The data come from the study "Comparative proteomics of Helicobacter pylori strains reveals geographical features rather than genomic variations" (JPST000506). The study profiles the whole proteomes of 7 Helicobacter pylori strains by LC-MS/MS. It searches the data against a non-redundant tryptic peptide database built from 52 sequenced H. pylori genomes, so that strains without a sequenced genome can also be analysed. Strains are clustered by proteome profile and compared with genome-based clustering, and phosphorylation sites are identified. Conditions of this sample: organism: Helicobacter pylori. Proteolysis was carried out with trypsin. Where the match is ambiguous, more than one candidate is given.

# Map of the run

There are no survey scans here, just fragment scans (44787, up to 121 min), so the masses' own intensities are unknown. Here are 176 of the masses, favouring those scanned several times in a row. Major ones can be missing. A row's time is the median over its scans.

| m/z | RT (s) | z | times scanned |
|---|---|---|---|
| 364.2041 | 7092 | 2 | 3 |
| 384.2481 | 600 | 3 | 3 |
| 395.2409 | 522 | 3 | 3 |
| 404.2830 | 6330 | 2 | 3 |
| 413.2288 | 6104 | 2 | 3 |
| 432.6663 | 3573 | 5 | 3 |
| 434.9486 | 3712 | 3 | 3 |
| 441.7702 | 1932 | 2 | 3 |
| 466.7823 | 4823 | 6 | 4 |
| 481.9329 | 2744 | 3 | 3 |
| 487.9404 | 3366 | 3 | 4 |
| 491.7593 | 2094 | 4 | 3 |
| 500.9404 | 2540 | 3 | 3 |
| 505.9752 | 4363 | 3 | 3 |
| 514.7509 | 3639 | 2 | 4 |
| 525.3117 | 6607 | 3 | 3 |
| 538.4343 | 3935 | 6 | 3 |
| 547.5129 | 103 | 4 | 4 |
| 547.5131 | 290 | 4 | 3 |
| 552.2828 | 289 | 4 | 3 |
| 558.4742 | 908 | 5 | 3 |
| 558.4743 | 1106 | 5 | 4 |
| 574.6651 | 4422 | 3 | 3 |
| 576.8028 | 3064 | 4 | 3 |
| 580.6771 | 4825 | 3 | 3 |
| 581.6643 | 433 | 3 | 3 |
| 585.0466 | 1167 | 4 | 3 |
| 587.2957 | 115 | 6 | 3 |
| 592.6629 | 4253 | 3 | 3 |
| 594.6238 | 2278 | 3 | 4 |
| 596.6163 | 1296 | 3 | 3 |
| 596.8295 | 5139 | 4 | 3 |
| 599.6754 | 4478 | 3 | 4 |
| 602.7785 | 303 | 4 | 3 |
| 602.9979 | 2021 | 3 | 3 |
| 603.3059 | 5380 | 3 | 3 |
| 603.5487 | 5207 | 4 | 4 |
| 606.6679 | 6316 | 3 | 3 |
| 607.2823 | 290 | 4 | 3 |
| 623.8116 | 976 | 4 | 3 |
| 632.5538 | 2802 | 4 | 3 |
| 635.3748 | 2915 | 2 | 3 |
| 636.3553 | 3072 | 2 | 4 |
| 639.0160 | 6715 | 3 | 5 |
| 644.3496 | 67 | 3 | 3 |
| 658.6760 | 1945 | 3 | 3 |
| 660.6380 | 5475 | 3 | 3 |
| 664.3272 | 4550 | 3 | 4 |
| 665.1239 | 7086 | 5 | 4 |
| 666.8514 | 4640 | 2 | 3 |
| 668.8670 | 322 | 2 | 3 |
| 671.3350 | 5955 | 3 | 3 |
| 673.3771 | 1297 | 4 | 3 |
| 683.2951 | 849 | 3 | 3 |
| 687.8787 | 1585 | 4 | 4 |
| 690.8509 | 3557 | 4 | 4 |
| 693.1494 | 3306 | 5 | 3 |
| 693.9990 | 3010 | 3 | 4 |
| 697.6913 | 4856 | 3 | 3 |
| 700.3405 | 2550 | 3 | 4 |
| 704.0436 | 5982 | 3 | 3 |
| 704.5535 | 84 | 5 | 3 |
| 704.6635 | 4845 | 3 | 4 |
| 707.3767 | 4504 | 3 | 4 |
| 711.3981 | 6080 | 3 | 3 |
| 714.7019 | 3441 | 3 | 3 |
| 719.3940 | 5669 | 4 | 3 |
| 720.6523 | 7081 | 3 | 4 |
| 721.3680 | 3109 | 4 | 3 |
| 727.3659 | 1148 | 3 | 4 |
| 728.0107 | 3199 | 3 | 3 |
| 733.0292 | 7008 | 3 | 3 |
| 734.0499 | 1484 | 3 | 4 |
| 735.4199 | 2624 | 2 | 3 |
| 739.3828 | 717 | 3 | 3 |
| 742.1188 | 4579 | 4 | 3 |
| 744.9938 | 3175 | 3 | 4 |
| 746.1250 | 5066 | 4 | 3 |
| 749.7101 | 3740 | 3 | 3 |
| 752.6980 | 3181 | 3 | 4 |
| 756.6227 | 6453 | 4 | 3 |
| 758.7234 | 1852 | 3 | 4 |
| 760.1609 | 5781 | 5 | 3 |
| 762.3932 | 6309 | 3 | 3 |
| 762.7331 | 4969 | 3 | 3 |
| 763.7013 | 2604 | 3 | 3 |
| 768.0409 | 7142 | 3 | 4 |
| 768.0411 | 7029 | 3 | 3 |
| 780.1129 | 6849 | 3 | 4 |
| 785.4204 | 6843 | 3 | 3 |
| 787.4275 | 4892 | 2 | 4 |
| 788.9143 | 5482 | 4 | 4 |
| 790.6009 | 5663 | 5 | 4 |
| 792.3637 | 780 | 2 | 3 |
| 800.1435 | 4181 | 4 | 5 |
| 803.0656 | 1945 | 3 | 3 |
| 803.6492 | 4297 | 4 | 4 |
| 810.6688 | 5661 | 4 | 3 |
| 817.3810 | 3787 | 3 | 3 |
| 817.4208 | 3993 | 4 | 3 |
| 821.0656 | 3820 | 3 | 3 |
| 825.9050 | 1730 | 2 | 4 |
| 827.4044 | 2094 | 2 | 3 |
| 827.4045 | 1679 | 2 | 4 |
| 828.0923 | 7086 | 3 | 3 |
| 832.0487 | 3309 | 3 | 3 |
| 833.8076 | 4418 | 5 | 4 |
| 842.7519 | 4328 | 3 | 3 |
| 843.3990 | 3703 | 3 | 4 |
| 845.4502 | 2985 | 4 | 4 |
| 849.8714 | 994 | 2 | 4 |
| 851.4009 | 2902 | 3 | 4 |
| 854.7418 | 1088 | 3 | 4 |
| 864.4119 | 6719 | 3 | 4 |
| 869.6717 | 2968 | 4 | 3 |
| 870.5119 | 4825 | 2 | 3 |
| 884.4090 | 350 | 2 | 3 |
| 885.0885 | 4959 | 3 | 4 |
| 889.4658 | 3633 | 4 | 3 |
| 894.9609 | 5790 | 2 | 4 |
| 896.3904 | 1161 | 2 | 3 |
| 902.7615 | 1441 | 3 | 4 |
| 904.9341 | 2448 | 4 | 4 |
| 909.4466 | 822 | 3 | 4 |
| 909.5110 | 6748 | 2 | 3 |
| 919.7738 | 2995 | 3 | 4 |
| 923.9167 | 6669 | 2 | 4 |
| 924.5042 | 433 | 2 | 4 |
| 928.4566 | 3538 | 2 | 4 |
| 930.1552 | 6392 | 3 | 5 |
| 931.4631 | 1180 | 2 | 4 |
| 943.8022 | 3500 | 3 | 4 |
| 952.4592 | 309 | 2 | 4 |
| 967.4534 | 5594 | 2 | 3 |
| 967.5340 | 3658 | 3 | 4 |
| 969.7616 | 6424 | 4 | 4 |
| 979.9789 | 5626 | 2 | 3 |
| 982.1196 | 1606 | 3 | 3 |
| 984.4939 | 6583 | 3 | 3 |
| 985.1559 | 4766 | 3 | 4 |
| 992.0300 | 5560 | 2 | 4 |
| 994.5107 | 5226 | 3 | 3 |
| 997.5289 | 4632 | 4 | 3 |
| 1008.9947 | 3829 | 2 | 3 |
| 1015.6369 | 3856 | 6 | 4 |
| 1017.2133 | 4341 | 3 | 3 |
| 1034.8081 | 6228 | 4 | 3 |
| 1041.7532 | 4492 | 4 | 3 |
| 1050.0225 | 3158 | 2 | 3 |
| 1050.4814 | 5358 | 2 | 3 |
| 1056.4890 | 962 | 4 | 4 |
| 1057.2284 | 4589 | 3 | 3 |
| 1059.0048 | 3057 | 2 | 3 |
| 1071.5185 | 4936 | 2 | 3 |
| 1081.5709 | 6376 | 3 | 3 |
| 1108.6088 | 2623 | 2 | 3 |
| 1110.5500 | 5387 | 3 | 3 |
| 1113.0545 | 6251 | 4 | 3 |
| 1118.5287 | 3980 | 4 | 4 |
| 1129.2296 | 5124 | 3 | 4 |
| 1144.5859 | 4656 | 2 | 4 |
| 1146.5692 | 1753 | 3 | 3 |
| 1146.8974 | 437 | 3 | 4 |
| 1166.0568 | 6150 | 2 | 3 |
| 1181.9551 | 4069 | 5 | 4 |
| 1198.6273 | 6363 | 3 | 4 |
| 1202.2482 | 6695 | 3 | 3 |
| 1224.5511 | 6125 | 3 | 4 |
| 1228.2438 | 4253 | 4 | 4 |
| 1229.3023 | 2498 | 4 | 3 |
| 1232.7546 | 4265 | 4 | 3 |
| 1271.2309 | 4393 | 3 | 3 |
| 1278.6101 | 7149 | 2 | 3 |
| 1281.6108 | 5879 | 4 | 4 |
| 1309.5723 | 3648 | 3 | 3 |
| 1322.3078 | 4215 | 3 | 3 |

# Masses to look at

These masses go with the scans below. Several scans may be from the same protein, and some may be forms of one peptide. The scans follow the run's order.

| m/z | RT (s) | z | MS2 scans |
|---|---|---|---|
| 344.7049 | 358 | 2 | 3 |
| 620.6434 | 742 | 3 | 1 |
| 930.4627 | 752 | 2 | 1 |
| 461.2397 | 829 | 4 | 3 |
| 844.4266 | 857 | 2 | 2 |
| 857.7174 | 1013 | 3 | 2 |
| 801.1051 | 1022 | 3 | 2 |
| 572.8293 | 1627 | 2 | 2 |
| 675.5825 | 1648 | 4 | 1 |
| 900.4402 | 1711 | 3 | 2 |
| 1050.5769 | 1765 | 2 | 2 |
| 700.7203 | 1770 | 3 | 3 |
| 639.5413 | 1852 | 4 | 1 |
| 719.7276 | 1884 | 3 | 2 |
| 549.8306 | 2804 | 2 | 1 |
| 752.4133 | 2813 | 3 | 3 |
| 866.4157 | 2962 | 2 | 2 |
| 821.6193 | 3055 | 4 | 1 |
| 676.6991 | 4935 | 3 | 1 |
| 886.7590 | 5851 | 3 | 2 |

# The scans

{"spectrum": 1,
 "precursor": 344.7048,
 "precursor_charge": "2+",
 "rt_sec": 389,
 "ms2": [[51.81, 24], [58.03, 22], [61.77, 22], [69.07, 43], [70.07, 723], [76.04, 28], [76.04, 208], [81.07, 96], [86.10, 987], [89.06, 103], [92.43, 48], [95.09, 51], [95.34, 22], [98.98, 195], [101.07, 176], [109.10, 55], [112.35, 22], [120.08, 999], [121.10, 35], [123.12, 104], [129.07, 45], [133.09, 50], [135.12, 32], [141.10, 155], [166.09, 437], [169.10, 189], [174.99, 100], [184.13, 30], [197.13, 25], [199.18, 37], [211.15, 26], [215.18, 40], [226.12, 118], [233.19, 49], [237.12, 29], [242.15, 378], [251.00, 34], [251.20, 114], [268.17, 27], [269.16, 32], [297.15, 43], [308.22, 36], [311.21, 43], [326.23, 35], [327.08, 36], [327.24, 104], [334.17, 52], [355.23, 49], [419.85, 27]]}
Ion assignments:
ion	m/z
immonium F	120.08
immonium L/I	86.10
immonium P	70.07
y1+	166.09
b3+	242.15
int PA	169.10
a2+	101.07
int PA-CO	141.10
a4+	327.24
y3+	334.17
b4+	355.23
b2+	129.07
y2+	237.12
int IP	211.15
Proposed peptides:
1. GAIIPAF, confident
Source protein: Lipoprotein (EC547_01395, A0AB37V165)

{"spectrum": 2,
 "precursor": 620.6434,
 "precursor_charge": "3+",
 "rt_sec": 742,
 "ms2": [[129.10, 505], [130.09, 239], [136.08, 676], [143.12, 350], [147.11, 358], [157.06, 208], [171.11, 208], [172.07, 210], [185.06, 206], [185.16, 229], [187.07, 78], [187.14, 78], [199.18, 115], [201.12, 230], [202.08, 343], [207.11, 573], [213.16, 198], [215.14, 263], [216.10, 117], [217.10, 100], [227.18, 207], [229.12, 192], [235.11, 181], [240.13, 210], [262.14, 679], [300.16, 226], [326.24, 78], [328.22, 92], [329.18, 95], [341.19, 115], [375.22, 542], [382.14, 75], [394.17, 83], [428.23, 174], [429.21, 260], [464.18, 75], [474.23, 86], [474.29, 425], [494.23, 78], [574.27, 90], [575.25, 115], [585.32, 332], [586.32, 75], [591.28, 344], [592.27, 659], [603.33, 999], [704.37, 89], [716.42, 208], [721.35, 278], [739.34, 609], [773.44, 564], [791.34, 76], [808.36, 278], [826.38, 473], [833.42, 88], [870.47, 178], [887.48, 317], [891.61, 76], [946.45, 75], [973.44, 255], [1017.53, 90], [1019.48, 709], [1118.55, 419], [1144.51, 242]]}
Ion assignments:
ion	m/z
y5+	603.33
y2+	262.14
immonium Y	136.08
b5+	592.27
b6+	739.34
int FS-CO	207.11
y7+	773.44
y3+	375.22
y1-H2O+	129.10
b7+	826.38
y4+	474.29
y1+	147.11
int GI-CO	143.12
y5-H2O+	585.32
y8+	887.48
b7-H2O+	808.36
b4+	429.21
b8+	973.44
b10+	1144.51
y1-NH3+	130.09
int EV-CO	201.12
int VL-CO	185.16
int GIE	300.16
int GN	172.07
y6+	716.42
int GI	171.11
int VL	213.16
int EV	229.12
int FS	235.11
b5-NH3+	575.25
int FS-H2O	217.10
y9-NH3+	1017.53
b5-H2O+	574.27
y5-NH3+	586.32
int GNEY	464.18
Proposed peptides:
1. KGNEYFSFNGIEVLDK, confident
Source protein: ATP synthase gamma chain (atpG, P56082)

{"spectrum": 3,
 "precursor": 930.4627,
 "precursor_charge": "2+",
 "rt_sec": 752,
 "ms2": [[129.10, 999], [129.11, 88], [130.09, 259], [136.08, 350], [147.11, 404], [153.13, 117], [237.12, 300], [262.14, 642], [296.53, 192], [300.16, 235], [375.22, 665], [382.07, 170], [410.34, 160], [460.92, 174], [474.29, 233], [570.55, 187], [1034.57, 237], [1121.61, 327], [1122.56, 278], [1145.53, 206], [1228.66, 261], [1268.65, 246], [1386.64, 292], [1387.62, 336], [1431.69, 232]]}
The same neutral mass as scan 2, at another charge and at about the same time. The peaks in common include scan 2's y1+, y2+, y3+ and y4+.
Ion assignments:
ion	m/z
y1-H2O+	129.10
y3+	375.22
y2+	262.14
y1+	147.11
immonium Y	136.08
y10+	1121.61
b12+	1386.64
y1-NH3+	130.09
y11+	1268.65
y9+	1034.57
b3+	300.16
y4+	474.29
y12+	1431.69
Proposed peptides:
1. KGNEYFSFNGIEVLDK, confident
Source protein: ATP synthase gamma chain (atpG, P56082)

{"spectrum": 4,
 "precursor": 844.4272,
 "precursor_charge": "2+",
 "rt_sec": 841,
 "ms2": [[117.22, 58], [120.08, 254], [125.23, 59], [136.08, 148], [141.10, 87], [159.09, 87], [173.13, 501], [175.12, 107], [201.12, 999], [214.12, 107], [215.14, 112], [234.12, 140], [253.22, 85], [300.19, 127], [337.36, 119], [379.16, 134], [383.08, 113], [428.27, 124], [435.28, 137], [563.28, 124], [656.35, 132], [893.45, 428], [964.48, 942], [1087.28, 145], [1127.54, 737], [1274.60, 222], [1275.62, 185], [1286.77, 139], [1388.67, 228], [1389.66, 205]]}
Ion assignments:
ion	m/z
b2+	201.12
y8+	964.48
y9+	1127.54
a2+	173.13
y7+	893.45
immonium F	120.08
y11+	1388.67
y10+	1274.60
y11+ M+1	1389.66
y10+ M+1	1275.62
immonium Y	136.08
y3+	435.28
b3+	300.19
y1+	175.12
int VN	214.12
Proposed peptides:
1. SLVNFYASNQEFIR, confident
Source protein: DNA ligase (ligA, A0AAE7P7U8)

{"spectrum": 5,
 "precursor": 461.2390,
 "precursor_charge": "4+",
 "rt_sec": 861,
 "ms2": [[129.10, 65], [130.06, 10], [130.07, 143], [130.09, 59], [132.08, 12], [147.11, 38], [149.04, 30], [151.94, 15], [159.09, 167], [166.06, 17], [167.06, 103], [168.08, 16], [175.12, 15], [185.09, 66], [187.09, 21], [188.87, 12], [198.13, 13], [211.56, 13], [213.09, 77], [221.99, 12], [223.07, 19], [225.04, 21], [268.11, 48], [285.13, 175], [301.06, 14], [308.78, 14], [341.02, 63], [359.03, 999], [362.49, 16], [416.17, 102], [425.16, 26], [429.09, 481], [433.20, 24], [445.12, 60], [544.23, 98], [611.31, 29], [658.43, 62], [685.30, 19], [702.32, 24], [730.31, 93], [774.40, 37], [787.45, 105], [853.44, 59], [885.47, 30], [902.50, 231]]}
Ion assignments:
ion	m/z
y7+	902.50
b2+	285.13
immonium W	159.09
y2-NH3++	130.07
b3+	416.17
b4+	544.23
b5+	730.31
y1-H2O+	129.10
y5+	658.43
y1-NH3+	130.09
y1+	147.11
y7-NH3+	885.47
int PDELR	611.31
a5+	702.32
Proposed peptides:
1. FHMQWLPDELRIEK, confident
Source protein: Glutathione hydrolase proenzyme (BIZ48_07095, A0A1Q9JC25)

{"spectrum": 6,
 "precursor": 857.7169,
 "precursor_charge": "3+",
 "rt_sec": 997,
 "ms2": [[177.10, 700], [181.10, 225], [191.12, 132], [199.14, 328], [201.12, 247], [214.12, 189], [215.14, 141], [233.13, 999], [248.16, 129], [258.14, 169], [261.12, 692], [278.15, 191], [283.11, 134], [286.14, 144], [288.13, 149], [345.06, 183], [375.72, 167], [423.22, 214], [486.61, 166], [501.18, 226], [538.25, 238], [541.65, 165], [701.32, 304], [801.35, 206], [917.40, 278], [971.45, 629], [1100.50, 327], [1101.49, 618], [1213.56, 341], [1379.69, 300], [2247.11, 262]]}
Ion assignments:
ion	m/z
y4-NH3++	261.12
y8+	971.45
y10+	1213.56
y9+	1100.50
y5+	701.32
b8-H2O+	917.40
y4+	538.25
b4+	501.18
y3+	423.22
y2-H2O+	258.14
Proposed peptides:
1. SM[Oxidation]HELGYTPYYLEGNVYDFEK, probable
Source protein: Rhodanese (BB413_03105, A0A2A6XEB5)

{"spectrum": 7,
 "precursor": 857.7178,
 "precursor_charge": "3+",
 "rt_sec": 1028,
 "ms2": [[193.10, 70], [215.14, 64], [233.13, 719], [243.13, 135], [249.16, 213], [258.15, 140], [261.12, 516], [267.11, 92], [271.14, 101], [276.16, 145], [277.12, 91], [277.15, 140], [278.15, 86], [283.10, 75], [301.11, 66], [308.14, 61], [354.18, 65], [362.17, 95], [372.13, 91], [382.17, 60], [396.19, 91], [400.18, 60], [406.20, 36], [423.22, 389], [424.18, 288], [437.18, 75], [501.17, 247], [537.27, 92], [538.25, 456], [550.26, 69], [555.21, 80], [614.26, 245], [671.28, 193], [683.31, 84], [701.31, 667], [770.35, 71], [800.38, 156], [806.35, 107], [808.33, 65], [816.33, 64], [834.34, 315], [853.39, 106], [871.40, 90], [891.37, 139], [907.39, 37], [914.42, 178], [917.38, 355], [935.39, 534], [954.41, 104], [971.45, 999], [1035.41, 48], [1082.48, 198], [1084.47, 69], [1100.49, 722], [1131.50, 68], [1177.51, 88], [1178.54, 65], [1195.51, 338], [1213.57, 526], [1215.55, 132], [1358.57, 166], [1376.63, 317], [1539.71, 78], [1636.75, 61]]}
Same precursor as scan 6. Recurring here: scan 6's b4+, y3+, y4+, y5+, y8+, y9+ and y10+.
Ion assignments:
ion	m/z
y8+	971.45
y9+	1100.49
int PY-CO	233.13
y5+	701.31
b8+	935.39
y10+	1213.57
int PY	261.12
y4+	538.25
y3+	423.22
b8-H2O+	917.38
b10+	1195.51
y11+	1376.63
b7+	834.34
int PYY	424.18
b4+	501.17
b5+	614.26
int YL-CO	249.16
y9-H2O+	1082.48
b6+	671.28
y7+	914.42
b11+	1358.57
y6+	800.38
y2+	276.16
y2-H2O+	258.15
int YL	277.15
int EL	243.13
a7+	806.35
int GNV	271.14
int YTP	362.17
int PYYL	537.27
int HE	267.11
b3+	372.13
int FE	277.12
b8-CH4SO+	871.40
int YDFE	555.21
y12+	1539.71
int EGN-H2O	283.10
b4-CH4SO+	437.18
y12++	770.35
b5-CH4SO+	550.26
b10-CH4SO+	1131.50
int EGN	301.11
int EL-CO	215.14
b7-H2O+	816.33
b3-CH4SO+	308.14
y13+	1636.75
int EGNV	400.18
a8+	907.39
y3-NH3+	406.20
Proposed peptides:
1. SM[Oxidation]HELGYTPYYLEGNVYDFEK, confident
Source protein: Rhodanese (BB413_03105, A0A2A6XEB5)

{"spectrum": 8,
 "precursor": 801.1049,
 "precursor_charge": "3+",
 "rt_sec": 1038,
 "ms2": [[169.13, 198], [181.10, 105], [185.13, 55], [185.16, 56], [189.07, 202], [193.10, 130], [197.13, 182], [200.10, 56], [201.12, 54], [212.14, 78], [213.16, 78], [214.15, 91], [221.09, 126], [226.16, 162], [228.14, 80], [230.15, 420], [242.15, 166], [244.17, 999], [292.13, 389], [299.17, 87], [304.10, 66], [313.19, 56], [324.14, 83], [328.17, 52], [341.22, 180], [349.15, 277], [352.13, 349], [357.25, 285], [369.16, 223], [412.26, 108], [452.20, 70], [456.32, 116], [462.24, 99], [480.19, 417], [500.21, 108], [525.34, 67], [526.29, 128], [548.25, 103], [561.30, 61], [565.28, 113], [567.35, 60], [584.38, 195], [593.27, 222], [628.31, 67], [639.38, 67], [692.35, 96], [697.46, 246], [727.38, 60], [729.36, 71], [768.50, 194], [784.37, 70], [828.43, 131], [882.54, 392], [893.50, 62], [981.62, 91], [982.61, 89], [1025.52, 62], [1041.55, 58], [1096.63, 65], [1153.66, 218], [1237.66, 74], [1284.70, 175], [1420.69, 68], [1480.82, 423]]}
Ion assignments:
ion	m/z
y2+	244.17
y14+	1480.82
int TK	230.15
b4+	480.19
y8+	882.54
int YQ	292.13
b3+	352.13
y3+	357.25
int GYQ	349.15
y6+	697.46
b5+	593.27
y11+	1153.66
b2+	189.07
int PV-CO	169.13
y5+	584.38
y7+	768.50
int PV	197.13
int QIV	341.22
y12+	1284.70
int QI	242.15
y2-H2O+	226.16
int GY-CO	193.10
int GY	221.09
y4+	456.32
a5+	565.28
int AIQV	412.26
int PVMGD	500.21
int GYQI	462.24
b6+	692.35
int QI-CO	214.15
int NAI	299.17
a3+	324.14
int QV	228.14
int TK-H2O	212.14
int IV	213.16
a4+	452.20
b13+	1420.69
int MGD	304.10
y10+	1096.63
y5-NH3+	567.35
int AIQ	313.19
int IV-CO	185.16
int AI	185.13
int VT	201.12
int PVM	328.17
Proposed peptides:
1. MGYQIVTKPVMGDVNAIQVLPK, confident
Source protein: Glutathione hydrolase proenzyme (BIZ48_07095, A0A1Q9JC25)

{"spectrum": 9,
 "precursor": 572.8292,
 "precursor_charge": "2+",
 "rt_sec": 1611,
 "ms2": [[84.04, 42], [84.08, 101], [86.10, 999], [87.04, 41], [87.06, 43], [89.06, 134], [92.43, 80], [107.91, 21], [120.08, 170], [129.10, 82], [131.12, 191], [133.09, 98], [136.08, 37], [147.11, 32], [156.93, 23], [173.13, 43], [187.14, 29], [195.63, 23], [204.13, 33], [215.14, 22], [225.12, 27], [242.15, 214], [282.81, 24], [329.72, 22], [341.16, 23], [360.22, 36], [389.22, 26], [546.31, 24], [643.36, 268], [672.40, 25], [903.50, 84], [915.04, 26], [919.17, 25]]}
Ion assignments:
ion	m/z
immonium L/I	86.10
y6+	643.36
b2+	242.15
immonium F	120.08
immonium K-NH3	84.08
y8+	903.50
y1-H2O+	129.10
immonium Q-NH3	84.04
y4+	360.22
y2+	204.13
y1+	147.11
b2-NH3+	225.12
b3+	389.22
y5+	546.31
int PWG	341.16
Proposed peptides:
1. LQFIPWGVGK, confident
Source protein: DNA ligase (ligA, A0AAE7P7U8)

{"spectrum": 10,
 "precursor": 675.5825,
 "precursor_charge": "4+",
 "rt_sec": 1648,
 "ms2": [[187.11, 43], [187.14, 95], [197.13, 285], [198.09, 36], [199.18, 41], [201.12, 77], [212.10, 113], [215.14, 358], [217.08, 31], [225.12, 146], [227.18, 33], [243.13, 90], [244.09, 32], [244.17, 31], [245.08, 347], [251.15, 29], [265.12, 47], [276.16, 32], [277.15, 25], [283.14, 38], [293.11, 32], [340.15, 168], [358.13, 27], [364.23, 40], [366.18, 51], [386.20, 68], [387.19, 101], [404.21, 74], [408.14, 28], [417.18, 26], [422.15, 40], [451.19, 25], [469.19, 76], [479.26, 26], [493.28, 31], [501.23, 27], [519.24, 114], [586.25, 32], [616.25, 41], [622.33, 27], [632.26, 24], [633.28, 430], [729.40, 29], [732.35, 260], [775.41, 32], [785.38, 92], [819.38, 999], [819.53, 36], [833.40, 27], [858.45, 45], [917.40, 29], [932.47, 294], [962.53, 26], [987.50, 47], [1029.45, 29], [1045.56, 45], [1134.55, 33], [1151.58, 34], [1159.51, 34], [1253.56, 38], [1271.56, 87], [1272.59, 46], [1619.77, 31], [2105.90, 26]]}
Ion assignments:
ion	m/z
y7+	819.38
y5+	633.28
a2+	215.14
int DE	245.08
y8+	932.47
y6+	732.35
b3-H2O+	340.15
b2-H2O+	225.12
y4+	519.24
int PN	212.10
y3-NH3+	387.19
b2+	243.13
b10+	1271.56
int IS	201.12
b4-H2O+	469.19
y3+	404.21
y3-H2O+	386.20
int EY-CO	265.12
y9+	1045.56
int SV	187.11
int LI-CO	199.18
y5-NH3+	616.25
int LHL	364.23
int EYE	422.15
int PNA	283.14
b10-H2O+	1253.56
int LI	227.18
int DQ	244.09
y2+	276.16
int EY	293.11
int ELHL	493.28
int DE-CO	217.08
int LH	251.15
int DEY	408.14
int NDQ	358.13
y4-H2O+	501.23
b5-H2O+	632.26
Proposed peptides:
1. ELDEYEELHLPNATLISVNDQEK, probable
Source protein: Rhodanese (BB413_03105, A0A2A6XEB5)

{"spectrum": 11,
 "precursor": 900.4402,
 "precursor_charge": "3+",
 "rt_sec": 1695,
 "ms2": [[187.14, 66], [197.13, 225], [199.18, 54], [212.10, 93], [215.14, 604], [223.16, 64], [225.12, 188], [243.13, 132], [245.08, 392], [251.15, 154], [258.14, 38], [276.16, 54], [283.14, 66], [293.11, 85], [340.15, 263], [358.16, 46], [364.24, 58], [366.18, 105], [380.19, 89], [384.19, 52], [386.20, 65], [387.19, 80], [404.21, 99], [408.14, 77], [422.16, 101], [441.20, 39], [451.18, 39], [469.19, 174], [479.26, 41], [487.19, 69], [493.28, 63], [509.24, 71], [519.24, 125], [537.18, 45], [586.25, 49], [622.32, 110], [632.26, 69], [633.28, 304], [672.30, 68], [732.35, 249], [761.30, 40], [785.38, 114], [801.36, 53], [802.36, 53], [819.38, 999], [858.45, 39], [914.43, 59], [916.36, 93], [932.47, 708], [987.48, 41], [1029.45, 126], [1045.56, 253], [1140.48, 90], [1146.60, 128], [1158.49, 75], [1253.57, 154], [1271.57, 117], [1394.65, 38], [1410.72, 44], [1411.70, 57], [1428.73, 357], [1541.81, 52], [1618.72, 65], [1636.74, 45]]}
Same neutral mass as scan 10, at another charge. The peaks in common include scan 10's y2+, y3+, y4+, y5+, y6+, y7+, y8+ and y9+.
Ion assignments:
ion	m/z
y7+	819.38
y8+	932.47
a2+	215.14
int DE	245.08
y13+	1428.73
y5+	633.28
b3-H2O+	340.15
y9+	1045.56
y6+	732.35
b2-H2O+	225.12
b4-H2O+	469.19
b10-H2O+	1253.57
int LH	251.15
b2+	243.13
y10+	1146.60
y4+	519.24
b10+	1271.57
int EYE	422.16
y3+	404.21
int PN	212.10
b9-H2O+	1140.48
int ELH	380.19
int EY	293.11
y3-NH3+	387.19
int DEY	408.14
b9+	1158.49
b5-H2O+	632.26
int PNA	283.14
y3-H2O+	386.20
int LH-CO	223.16
int ELHL	493.28
int LHL	364.24
y13-NH3+	1411.70
y2+	276.16
y7-NH3+	802.36
y14+	1541.81
int PNAT	384.19
b3+	358.16
int DEYE	537.18
b14-H2O+	1636.74
y13-H2O+	1410.72
b6-H2O+	761.30
y2-H2O+	258.14
Proposed peptides:
1. ELDEYEELHLPNATLISVNDQEK, confident
Source protein: Rhodanese (BB413_03105, A0A2A6XEB5)

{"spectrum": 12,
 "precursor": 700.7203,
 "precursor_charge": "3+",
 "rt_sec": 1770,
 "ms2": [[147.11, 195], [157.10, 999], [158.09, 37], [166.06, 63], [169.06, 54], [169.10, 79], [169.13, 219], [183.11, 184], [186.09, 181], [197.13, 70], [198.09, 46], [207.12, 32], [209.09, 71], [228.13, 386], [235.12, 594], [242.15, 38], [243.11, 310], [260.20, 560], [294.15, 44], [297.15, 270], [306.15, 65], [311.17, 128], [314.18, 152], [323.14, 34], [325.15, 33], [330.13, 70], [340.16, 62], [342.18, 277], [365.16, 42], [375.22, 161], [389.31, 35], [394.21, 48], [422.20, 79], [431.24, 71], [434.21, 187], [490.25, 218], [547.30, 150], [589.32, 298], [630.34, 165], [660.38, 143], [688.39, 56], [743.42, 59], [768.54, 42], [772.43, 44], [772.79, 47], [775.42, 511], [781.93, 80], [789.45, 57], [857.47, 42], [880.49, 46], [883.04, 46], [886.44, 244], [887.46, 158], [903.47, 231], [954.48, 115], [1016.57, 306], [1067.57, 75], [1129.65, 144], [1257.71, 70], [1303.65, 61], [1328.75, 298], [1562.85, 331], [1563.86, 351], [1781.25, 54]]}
Ion assignments:
ion	m/z
b2+	157.10
int PH	235.12
y2+	260.20
y7+	775.42
b3+	228.13
y14+ M+1	1563.86
y14+	1562.85
int GAN	243.11
y9+	1016.57
y5+	589.32
y12+	1328.75
b4+	342.18
y8-NH3+	886.44
y8+	903.47
int PV-CO	169.13
y4+	490.25
y1+	147.11
int PHAQ	434.21
int AN	186.09
int PVPHAQ	630.34
y3+	375.22
y8-NH3+ M+1	887.46
a4+	314.18
int PHAQI	547.30
y10+	1129.65
int PHAQIL	660.38
int NPV	311.17
b10-NH3+	954.48
y14++	781.93
b5-NH3+	422.20
b11-NH3+	1067.57
int PVPH	431.24
y11+	1257.71
int VDD	330.13
int PV	197.13
int PHA	306.15
int GANP	340.16
y6+	688.39
int QI	242.15
int AN-CO	158.09
b4-NH3+	325.15
int PH-CO	207.12
Proposed peptides:
1. VGANPVPHAQILQSVVDDLK, confident
Source protein: Lipoprotein (EC547_01395, A0AB37V165)

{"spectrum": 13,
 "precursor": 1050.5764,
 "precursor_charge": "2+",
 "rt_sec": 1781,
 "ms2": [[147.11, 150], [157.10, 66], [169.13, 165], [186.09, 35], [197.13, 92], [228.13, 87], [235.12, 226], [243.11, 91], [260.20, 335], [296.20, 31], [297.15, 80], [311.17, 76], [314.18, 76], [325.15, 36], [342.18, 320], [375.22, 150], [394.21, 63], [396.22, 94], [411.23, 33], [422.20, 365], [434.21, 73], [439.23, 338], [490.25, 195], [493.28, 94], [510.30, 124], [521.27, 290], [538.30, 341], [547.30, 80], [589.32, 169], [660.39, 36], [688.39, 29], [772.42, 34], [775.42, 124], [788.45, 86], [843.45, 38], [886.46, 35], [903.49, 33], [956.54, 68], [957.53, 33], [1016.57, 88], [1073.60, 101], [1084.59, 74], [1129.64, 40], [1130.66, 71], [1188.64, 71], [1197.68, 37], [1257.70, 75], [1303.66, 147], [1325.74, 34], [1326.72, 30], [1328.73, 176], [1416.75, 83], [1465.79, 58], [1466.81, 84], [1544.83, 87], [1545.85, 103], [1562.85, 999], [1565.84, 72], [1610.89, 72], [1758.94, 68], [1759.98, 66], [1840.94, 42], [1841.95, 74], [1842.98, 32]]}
Same neutral mass as scan 12, at another charge and at about the same time. The peaks in common include that scan's y6+, y7+, y8+, y9+, y10+, y11+, y12+ and y14+.
Ion assignments:
ion	m/z
y14+	1562.85
b5-NH3+	422.20
b6+	538.30
b5+	439.23
y2+	260.20
b4+	342.18
b6-NH3+	521.27
int PH	235.12
y4+	490.25
y12+	1328.73
y5+	589.32
int PV-CO	169.13
y3+	375.22
y1+	147.11
a6+	510.30
y7+	775.42
y14-NH3+	1545.85
int PV	197.13
int GAN	243.11
y9+	1016.57
y14-H2O+	1544.83
b3+	228.13
y13+ M+1	1466.81
int PHAQI	547.30
a4+	314.18
int NPV	311.17
y11+	1257.70
b11+	1084.59
b18+ M+1	1841.95
int PHAQ	434.21
b16+	1610.89
y16+	1758.94
b2+	157.10
y13+	1465.79
b18+	1840.94
y10+	1129.64
b9+	843.45
b12+	1197.68
int PHAQIL	660.39
b4-NH3+	325.15
int AN	186.09
y8-NH3+	886.46
b13+	1325.74
b8+	772.42
a5+	411.23
y8+	903.49
b18+ M+2	1842.98
b13+ M+1	1326.72
y6+	688.39
Proposed peptides:
1. VGANPVPHAQILQSVVDDLK, confident
Source protein: Lipoprotein (EC547_01395, A0AB37V165)

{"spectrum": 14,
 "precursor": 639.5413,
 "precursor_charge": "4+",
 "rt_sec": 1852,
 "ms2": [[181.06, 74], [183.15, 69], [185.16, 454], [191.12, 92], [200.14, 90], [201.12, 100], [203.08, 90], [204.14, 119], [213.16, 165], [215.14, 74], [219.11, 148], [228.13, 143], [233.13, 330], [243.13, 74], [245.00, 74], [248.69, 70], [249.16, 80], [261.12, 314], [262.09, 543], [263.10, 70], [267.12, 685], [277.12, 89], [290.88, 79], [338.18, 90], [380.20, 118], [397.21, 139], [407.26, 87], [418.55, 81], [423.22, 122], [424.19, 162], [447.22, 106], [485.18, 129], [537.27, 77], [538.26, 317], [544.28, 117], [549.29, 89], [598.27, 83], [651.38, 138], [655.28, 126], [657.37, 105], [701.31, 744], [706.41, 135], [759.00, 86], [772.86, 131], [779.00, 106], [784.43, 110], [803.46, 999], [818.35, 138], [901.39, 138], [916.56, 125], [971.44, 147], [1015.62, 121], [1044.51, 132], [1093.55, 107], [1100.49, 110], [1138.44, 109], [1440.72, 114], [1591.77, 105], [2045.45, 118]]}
Compared with scan 6, this peptide measures about 15.99 Da lighter. Recurring here: that scan's y3+, y4+, y5+, y8+ and y9+. Shifted by that mass: that scan's b4+ to 485.18.
Ion assignments:
ion	m/z
y5+	701.31
y4+	538.26
y4-NH3++	261.12
int PYY	424.19
y8+	971.44
b8-H2O+	901.39
b7+	818.35
b4+	485.18
b6+	655.28
y3+	423.22
y9+	1100.49
b5+	598.27
int PYYL	537.27
Proposed peptides:
1. SMHELGYTPYYLEGNVYDFEK, probable
Source protein: Rhodanese (BB413_03105, A0A2A6XEB5)

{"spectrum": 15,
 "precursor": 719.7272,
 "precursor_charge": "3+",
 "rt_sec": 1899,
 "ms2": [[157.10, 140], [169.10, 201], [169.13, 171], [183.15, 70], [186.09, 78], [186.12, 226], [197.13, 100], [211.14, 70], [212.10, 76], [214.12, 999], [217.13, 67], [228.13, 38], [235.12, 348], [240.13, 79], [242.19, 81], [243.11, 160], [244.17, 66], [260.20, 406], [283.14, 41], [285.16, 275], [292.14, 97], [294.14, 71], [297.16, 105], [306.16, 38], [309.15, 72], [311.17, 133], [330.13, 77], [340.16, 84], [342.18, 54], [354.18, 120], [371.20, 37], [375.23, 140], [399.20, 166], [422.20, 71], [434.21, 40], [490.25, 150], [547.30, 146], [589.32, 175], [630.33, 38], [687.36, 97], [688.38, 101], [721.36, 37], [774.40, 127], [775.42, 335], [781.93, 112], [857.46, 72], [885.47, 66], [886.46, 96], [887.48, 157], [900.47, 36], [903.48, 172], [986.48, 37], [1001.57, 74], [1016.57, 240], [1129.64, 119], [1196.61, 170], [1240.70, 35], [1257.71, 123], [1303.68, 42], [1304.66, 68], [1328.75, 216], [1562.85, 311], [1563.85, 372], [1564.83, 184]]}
Against scan 12, the neutral mass is about 57.02 Da heavier. The peaks in common include scan 12's y7+, y8+, y9+, y10+, y11+, y12+, y14+ and y14++. Moved by the same mass: that scan's b2+ to 214.12, b3+ to 285.16, b4+ to 399.20.
Ion assignments:
ion	m/z
b2+	214.12
y2+	260.20
y14+ M+1	1563.85
int PH	235.12
y7+	775.42
y14+	1562.85
b3+	285.16
y9+	1016.57
a2+	186.12
y12+	1328.75
y14+ M+2	1564.83
y5+	589.32
y8+	903.48
int PV-CO	169.13
b4+	399.20
int GAN	243.11
y4+	490.25
int PHAQI	547.30
y3+	375.23
b1+	157.10
int NPV	311.17
y11+	1257.71
y10+	1129.64
y14++	781.93
y6+	688.38
int PV	197.13
y8-NH3+	886.46
int GANP	340.16
y2-H2O+	242.19
int AN	186.09
int VDD	330.13
int NP	212.10
y8-H2O+	885.47
int ANP	283.14
int PHAQ	434.21
int PHA	306.16
int PVPHAQ	630.33
a4+	371.20
b9+	900.47
y11-NH3+	1240.70
Proposed peptides:
1. [Carbamidomethyl]-VGANPVPHAQILQSVVDDLK, probable
Source protein: Lipoprotein (EC547_01395, A0AB37V165)

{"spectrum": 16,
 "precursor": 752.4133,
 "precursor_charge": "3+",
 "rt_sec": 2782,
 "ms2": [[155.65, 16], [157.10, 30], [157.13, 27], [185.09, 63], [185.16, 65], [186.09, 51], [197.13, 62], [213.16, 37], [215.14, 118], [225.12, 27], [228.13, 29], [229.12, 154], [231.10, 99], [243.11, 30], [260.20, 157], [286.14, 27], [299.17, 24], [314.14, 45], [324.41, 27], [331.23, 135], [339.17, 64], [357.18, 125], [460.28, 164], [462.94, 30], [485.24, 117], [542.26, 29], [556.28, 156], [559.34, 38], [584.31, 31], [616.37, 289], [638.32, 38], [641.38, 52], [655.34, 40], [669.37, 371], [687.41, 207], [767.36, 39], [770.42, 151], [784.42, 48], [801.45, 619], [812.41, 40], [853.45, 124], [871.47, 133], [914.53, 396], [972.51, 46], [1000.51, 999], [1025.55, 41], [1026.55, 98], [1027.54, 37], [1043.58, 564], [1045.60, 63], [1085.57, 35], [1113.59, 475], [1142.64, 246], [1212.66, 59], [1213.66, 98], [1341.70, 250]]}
Ion assignments:
ion	m/z
b9+	1000.51
y8+	801.45
y10+	1043.58
b10+	1113.59
y9+	914.53
b6+	669.37
y6+	616.37
b12+	1341.70
y11+	1142.64
y7+	687.41
y4+	460.28
y2+	260.20
b5+	556.28
int VE	229.12
b7+	770.42
y3+	331.23
b8+	871.47
int EIN	357.18
b8-H2O+	853.45
int IT	215.14
b4+	485.24
int TE	231.10
y10-NH3+	1026.55
int LV-CO	185.16
int EIN-H2O	339.17
int IT-H2O	197.13
b11+	1212.66
a6+	641.38
int NA	186.09
y8-NH3+	784.42
a9+	972.51
y5+	559.34
y10-NH3+ M+1	1027.54
int LV	213.16
int GV	157.10
int NAG	243.11
int IN	228.13
int GVE	286.14
int INA	299.17
Proposed peptides:
1. ARQEAITTELVEINAGVEALK, confident
Source protein: ATP synthase gamma chain (atpG, P56082)

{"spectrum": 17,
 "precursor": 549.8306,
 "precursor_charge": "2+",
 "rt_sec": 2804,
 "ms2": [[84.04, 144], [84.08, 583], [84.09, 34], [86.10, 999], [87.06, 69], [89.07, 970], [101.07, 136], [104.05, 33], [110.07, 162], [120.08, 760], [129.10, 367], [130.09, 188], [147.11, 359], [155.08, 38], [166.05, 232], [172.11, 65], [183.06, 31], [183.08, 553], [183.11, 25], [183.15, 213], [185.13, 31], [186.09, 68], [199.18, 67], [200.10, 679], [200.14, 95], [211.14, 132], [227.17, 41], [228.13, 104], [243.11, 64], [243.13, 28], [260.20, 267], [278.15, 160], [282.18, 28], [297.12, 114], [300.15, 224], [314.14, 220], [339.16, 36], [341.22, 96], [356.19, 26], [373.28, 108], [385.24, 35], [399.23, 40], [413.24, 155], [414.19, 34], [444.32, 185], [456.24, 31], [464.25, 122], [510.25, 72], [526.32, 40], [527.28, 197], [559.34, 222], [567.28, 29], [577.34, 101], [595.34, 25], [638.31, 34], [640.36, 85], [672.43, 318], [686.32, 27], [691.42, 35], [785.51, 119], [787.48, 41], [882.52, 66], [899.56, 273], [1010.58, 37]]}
Ion assignments:
ion	m/z
immonium L/I	86.10
b2+	200.10
immonium K-NH3	84.08
b2-NH3+	183.08
y1-H2O+	129.10
y1+	147.11
y6+	672.43
y8+	899.56
y2+	260.20
int LDA	300.15
y5+	559.34
b3+	314.14
y1-NH3+	130.09
y4+	444.32
int LLDA	413.24
immonium Q-NH3	84.04
immonium Q	101.07
y7+	785.51
b3-NH3+	297.12
y3+	373.28
int NL	228.13
int NLL	341.22
int NL-CO	200.14
immonium N	87.06
int LL-CO	199.18
y8-NH3+	882.52
a2+	172.11
int QN	243.11
int LL	227.17
y9-NH3+	1010.58
b6-NH3+	638.31
int AI	185.13
int NLLD	456.24
int QNL	356.19
Proposed peptides:
1. AQNLLDAILK, confident
Source protein: a variant or close relative of DNA ligase (ligA, A0AAE7P7U8)

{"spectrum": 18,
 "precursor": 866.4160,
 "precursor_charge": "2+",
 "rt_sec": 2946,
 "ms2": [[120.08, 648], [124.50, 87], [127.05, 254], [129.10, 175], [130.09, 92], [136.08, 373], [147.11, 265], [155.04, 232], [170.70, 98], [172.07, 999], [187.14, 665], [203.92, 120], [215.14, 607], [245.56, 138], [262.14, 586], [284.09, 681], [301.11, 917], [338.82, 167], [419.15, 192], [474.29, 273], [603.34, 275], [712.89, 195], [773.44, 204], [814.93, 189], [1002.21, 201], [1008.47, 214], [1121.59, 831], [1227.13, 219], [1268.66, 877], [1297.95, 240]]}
Compared with scan 2, this peptide measures about 128.09 Da lighter. Shared peaks include that scan's y1+, y2+, y4+, y5+ and y7+. Moved by the same mass: scan 2's b4+ to 301.11 (b3+ here).
Ion assignments:
ion	m/z
b2+	172.07
b3+	301.11
y11+	1268.66
y10+	1121.59
b3-NH3+	284.09
immonium F	120.08
y2+	262.14
immonium Y	136.08
y5+	603.34
y4+	474.29
y1+	147.11
b2-NH3+	155.04
y7+	773.44
y1-H2O+	129.10
y1-NH3+	130.09
Proposed peptides:
1. GNEYFSFNGIEVLDK, confident
Source protein: ATP synthase gamma chain (atpG, P56082)

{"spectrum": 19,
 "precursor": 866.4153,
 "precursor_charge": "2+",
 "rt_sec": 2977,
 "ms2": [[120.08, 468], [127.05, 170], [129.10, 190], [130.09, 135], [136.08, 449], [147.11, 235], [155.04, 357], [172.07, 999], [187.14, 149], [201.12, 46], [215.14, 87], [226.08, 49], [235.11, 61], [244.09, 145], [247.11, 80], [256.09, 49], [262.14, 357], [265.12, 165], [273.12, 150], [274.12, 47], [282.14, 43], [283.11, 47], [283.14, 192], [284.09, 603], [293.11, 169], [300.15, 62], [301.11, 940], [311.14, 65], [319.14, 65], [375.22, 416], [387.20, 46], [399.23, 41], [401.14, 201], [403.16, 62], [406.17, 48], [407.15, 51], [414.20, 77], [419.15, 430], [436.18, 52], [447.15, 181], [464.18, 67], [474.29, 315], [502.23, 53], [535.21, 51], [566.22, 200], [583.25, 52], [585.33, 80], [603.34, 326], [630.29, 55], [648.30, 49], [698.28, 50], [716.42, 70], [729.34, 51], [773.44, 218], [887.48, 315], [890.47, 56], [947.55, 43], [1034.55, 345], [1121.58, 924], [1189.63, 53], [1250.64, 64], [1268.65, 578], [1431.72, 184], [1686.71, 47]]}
The same precursor as scan 18. Shared peaks include scan 18's b3+, y1+, y2+, y4+, y5+, y7+, y10+ and y11+.
Ion assignments:
ion	m/z
b2+	172.07
b3+	301.11
y10+	1121.58
b3-NH3+	284.09
y11+	1268.65
immonium F	120.08
immonium Y	136.08
y3+	375.22
b2-NH3+	155.04
y2+	262.14
y9+	1034.55
y5+	603.34
y8+	887.48
y4+	474.29
y1+	147.11
y7+	773.44
int YF-CO	283.14
y1-H2O+	129.10
y12+	1431.72
b4-NH3+	447.15
int EY	293.11
int EY-CO	265.12
a3+	273.12
int NE	244.09
y1-NH3+	130.09
y5-H2O+	585.33
int NGIE	414.20
y6+	716.42
b4+	464.18
int FNG	319.14
int YF	311.14
y11-H2O+	1250.64
int GIE	300.15
int FS	235.11
a4+	436.18
int NEY	407.15
b6+	698.28
int NE-H2O	226.08
int SFNG	406.17
a3+ M+1	274.12
b3-H2O+	283.11
int GIE-H2O	282.14
int GIEV	399.23
Proposed peptides:
1. GNEYFSFNGIEVLDK, confident
Source protein: ATP synthase gamma chain (atpG, P56082)

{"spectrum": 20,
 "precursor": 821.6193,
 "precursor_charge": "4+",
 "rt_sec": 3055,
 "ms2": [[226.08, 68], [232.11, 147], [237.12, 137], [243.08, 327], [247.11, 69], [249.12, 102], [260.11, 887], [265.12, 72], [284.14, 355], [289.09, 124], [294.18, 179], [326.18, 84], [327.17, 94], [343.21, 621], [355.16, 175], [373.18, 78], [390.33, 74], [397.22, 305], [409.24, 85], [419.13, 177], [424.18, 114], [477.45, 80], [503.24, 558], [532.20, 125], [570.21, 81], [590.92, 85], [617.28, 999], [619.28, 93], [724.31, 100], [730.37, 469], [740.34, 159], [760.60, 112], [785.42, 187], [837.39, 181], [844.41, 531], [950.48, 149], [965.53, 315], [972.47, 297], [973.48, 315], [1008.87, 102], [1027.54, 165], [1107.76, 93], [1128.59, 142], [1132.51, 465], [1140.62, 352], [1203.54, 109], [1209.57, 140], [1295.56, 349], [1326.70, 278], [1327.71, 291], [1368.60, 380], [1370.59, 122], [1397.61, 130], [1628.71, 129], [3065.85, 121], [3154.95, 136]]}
Ion assignments:
ion	m/z
y5+	617.28
b2+	260.11
y3+	343.21
y4+	503.24
y7+	844.41
y6+	730.37
y9+	1132.51
y10+	1295.56
y8+ M+1	973.48
y8+	972.47
int C[Carbamidomethyl]EE	419.13
a2+	232.11
b10+	1209.57
int TY-CO	237.12
int LC[Carbamidomethyl]EE	532.20
int C[Carbamidomethyl]Q	289.09
int FT	249.12
int PIC[Carbamidomethyl]SHE	724.31
y3-NH3+	326.18
int TY	265.12
int TY-H2O	247.11
Proposed peptides:
1. VC[Carbamidomethyl]PIC[Carbamidomethyl]SHELLC[Carbamidomethyl]EEIFTYC[Carbamidomethyl]QNLNC[Carbamidomethyl]PAR, probable
Source protein: DNA ligase (ligA, A0AAE7P7U8)

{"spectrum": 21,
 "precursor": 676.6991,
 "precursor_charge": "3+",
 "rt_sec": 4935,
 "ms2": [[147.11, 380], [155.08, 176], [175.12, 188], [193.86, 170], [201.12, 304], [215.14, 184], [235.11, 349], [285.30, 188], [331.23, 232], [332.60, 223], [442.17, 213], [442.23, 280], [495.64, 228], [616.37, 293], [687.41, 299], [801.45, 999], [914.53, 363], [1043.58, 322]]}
Relative to scan 16, this peptide measures about 227.14 Da lighter. Recurring here: scan 16's y3+, y6+, y7+, y8+, y9+ and y10+. Shifted by that mass: scan 16's b6+ to 442.23 (b4+ here).
Ion assignments:
ion	m/z
y8+	801.45
y1+	147.11
y9+	914.53
y10+	1043.58
y7+	687.41
y6+	616.37
b4+	442.23
y3+	331.23
int IT	215.14
Proposed peptides:
1. QEAITTELVEINAGVEALK, probable
Source protein: ATP synthase gamma chain (atpG, P56082)

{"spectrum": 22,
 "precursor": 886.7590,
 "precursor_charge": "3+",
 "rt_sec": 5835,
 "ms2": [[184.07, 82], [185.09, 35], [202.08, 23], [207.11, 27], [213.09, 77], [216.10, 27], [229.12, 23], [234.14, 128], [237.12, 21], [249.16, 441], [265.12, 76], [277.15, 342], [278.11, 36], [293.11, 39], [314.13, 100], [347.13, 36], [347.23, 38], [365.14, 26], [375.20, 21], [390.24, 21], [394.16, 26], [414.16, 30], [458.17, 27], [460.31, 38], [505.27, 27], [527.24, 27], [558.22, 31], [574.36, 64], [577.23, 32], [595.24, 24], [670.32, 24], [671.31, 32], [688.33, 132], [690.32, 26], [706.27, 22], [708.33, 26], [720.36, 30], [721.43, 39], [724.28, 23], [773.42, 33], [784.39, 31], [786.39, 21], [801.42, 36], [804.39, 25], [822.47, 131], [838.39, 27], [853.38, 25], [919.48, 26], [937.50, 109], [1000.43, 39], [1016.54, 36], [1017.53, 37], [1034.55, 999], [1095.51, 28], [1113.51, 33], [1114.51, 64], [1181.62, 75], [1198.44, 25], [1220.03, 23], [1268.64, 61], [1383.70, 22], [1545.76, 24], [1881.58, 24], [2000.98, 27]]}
Ion assignments:
ion	m/z
y9+	1034.55
a2+	249.16
b2+	277.15
int PDTFNL	688.33
y7+	822.47
y2+	234.14
y8+	937.50
int PDT	314.13
int NS-H2O	184.07
int PD	213.09
int TY	265.12
y10+	1181.62
y5+	574.36
y11+	1268.64
int YE	293.11
y6+	721.43
y4+	460.31
y3+	347.23
y9-NH3+	1017.53
int YN	278.11
int YNS-H2O	347.13
y9-H2O+	1016.54
int PD-CO	185.09
b9+	1113.51
b6+	720.36
b9-H2O+	1095.51
int SQ	216.10
b4+	505.27
int TYE	394.16
y8-H2O+	919.48
int YNS	365.14
y13+	1545.76
int NS	202.08
int ID	229.12
int TY-CO	237.12
b3+	390.24
int FNL	375.20
Proposed peptides:
1. IYIDSQTYEYNSFPDTFNLLSK, confident
Source protein: Putative biopolymer transport protein ExbD-like 1 (HP_1129, O25754) (or a close relative)

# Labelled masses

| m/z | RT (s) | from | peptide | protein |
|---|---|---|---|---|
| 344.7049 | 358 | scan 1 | GAIIPAF | Lipoprotein (A0AB37V165) |
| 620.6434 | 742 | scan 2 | KGNEYFSFNGIEVLDK | atpG |
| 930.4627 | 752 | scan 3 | KGNEYFSFNGIEVLDK | atpG |
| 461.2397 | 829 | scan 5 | FHMQWLPDELRIEK | Glutathione hydrolase proenzyme (A0A1Q9JC25) |
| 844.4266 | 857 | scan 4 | SLVNFYASNQEFIR | ligA |
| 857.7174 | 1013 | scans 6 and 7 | SM[Oxidation]HELGYTPYYLEGNVYDFEK | Rhodanese (A0A2A6XEB5) |
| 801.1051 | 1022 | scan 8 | MGYQIVTKPVMGDVNAIQVLPK | Glutathione hydrolase proenzyme (A0A1Q9JC25) |
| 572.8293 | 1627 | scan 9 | LQFIPWGVGK | ligA |
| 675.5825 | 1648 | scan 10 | ELDEYEELHLPNATLISVNDQEK | Rhodanese (A0A2A6XEB5) |
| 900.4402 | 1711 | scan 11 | ELDEYEELHLPNATLISVNDQEK | Rhodanese (A0A2A6XEB5) |
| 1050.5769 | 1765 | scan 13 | VGANPVPHAQILQSVVDDLK | Lipoprotein (A0AB37V165) |
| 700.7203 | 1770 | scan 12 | VGANPVPHAQILQSVVDDLK | Lipoprotein (A0AB37V165) |
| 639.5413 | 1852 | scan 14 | SMHELGYTPYYLEGNVYDFEK | Rhodanese (A0A2A6XEB5) |
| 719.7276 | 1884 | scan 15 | [Carbamidomethyl]-VGANPVPHAQILQSVVDDLK | Lipoprotein (A0AB37V165) |
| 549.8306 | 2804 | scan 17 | AQNLLDAILK | a variant or close relative of ligA |
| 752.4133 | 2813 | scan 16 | ARQEAITTELVEINAGVEALK | atpG |
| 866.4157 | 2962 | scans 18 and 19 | GNEYFSFNGIEVLDK | atpG |
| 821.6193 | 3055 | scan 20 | VC[Carbamidomethyl]PIC[Carbamidomethyl]SHELLC[Carbamidomethyl]EEIFTYC[Carbamidomethyl]QNLNC[Carbamidomethyl]PAR | ligA |
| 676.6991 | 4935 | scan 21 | QEAITTELVEINAGVEALK | atpG |
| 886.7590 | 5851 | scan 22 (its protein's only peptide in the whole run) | IYIDSQTYEYNSFPDTFNLLSK | HP_1129 (or a close relative) (rests on one peptide) |

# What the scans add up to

- Scans 1, 12, 13 and 15: 2 peptides of Lipoprotein (EC547_01395, A0AB37V165). These scans cover residues 41-60 and 265-271 of its 271 residues.
- Scans 2, 3, 16, 18, 19 and 21: 4 peptides of ATP synthase gamma chain (atpG, P56082). These scans cover residues 129-144 and 281-301 of its 301 residues.
- Scans 4, 9, 17 and 20: 4 peptides of DNA ligase (ligA, A0AAE7P7U8) or of its close relatives.
- Scans 5 and 8: 2 peptides of Glutathione hydrolase proenzyme (BIZ48_07095, A0A1Q9JC25). These scans cover residues 503-516 and 530-551 of its 567 residues.
- Scans 6, 7, 10, 11 and 14: 2 peptides of Rhodanese (BB413_03105, A0A2A6XEB5). These scans cover residues 24-46 and 75-95 of its 110 residues.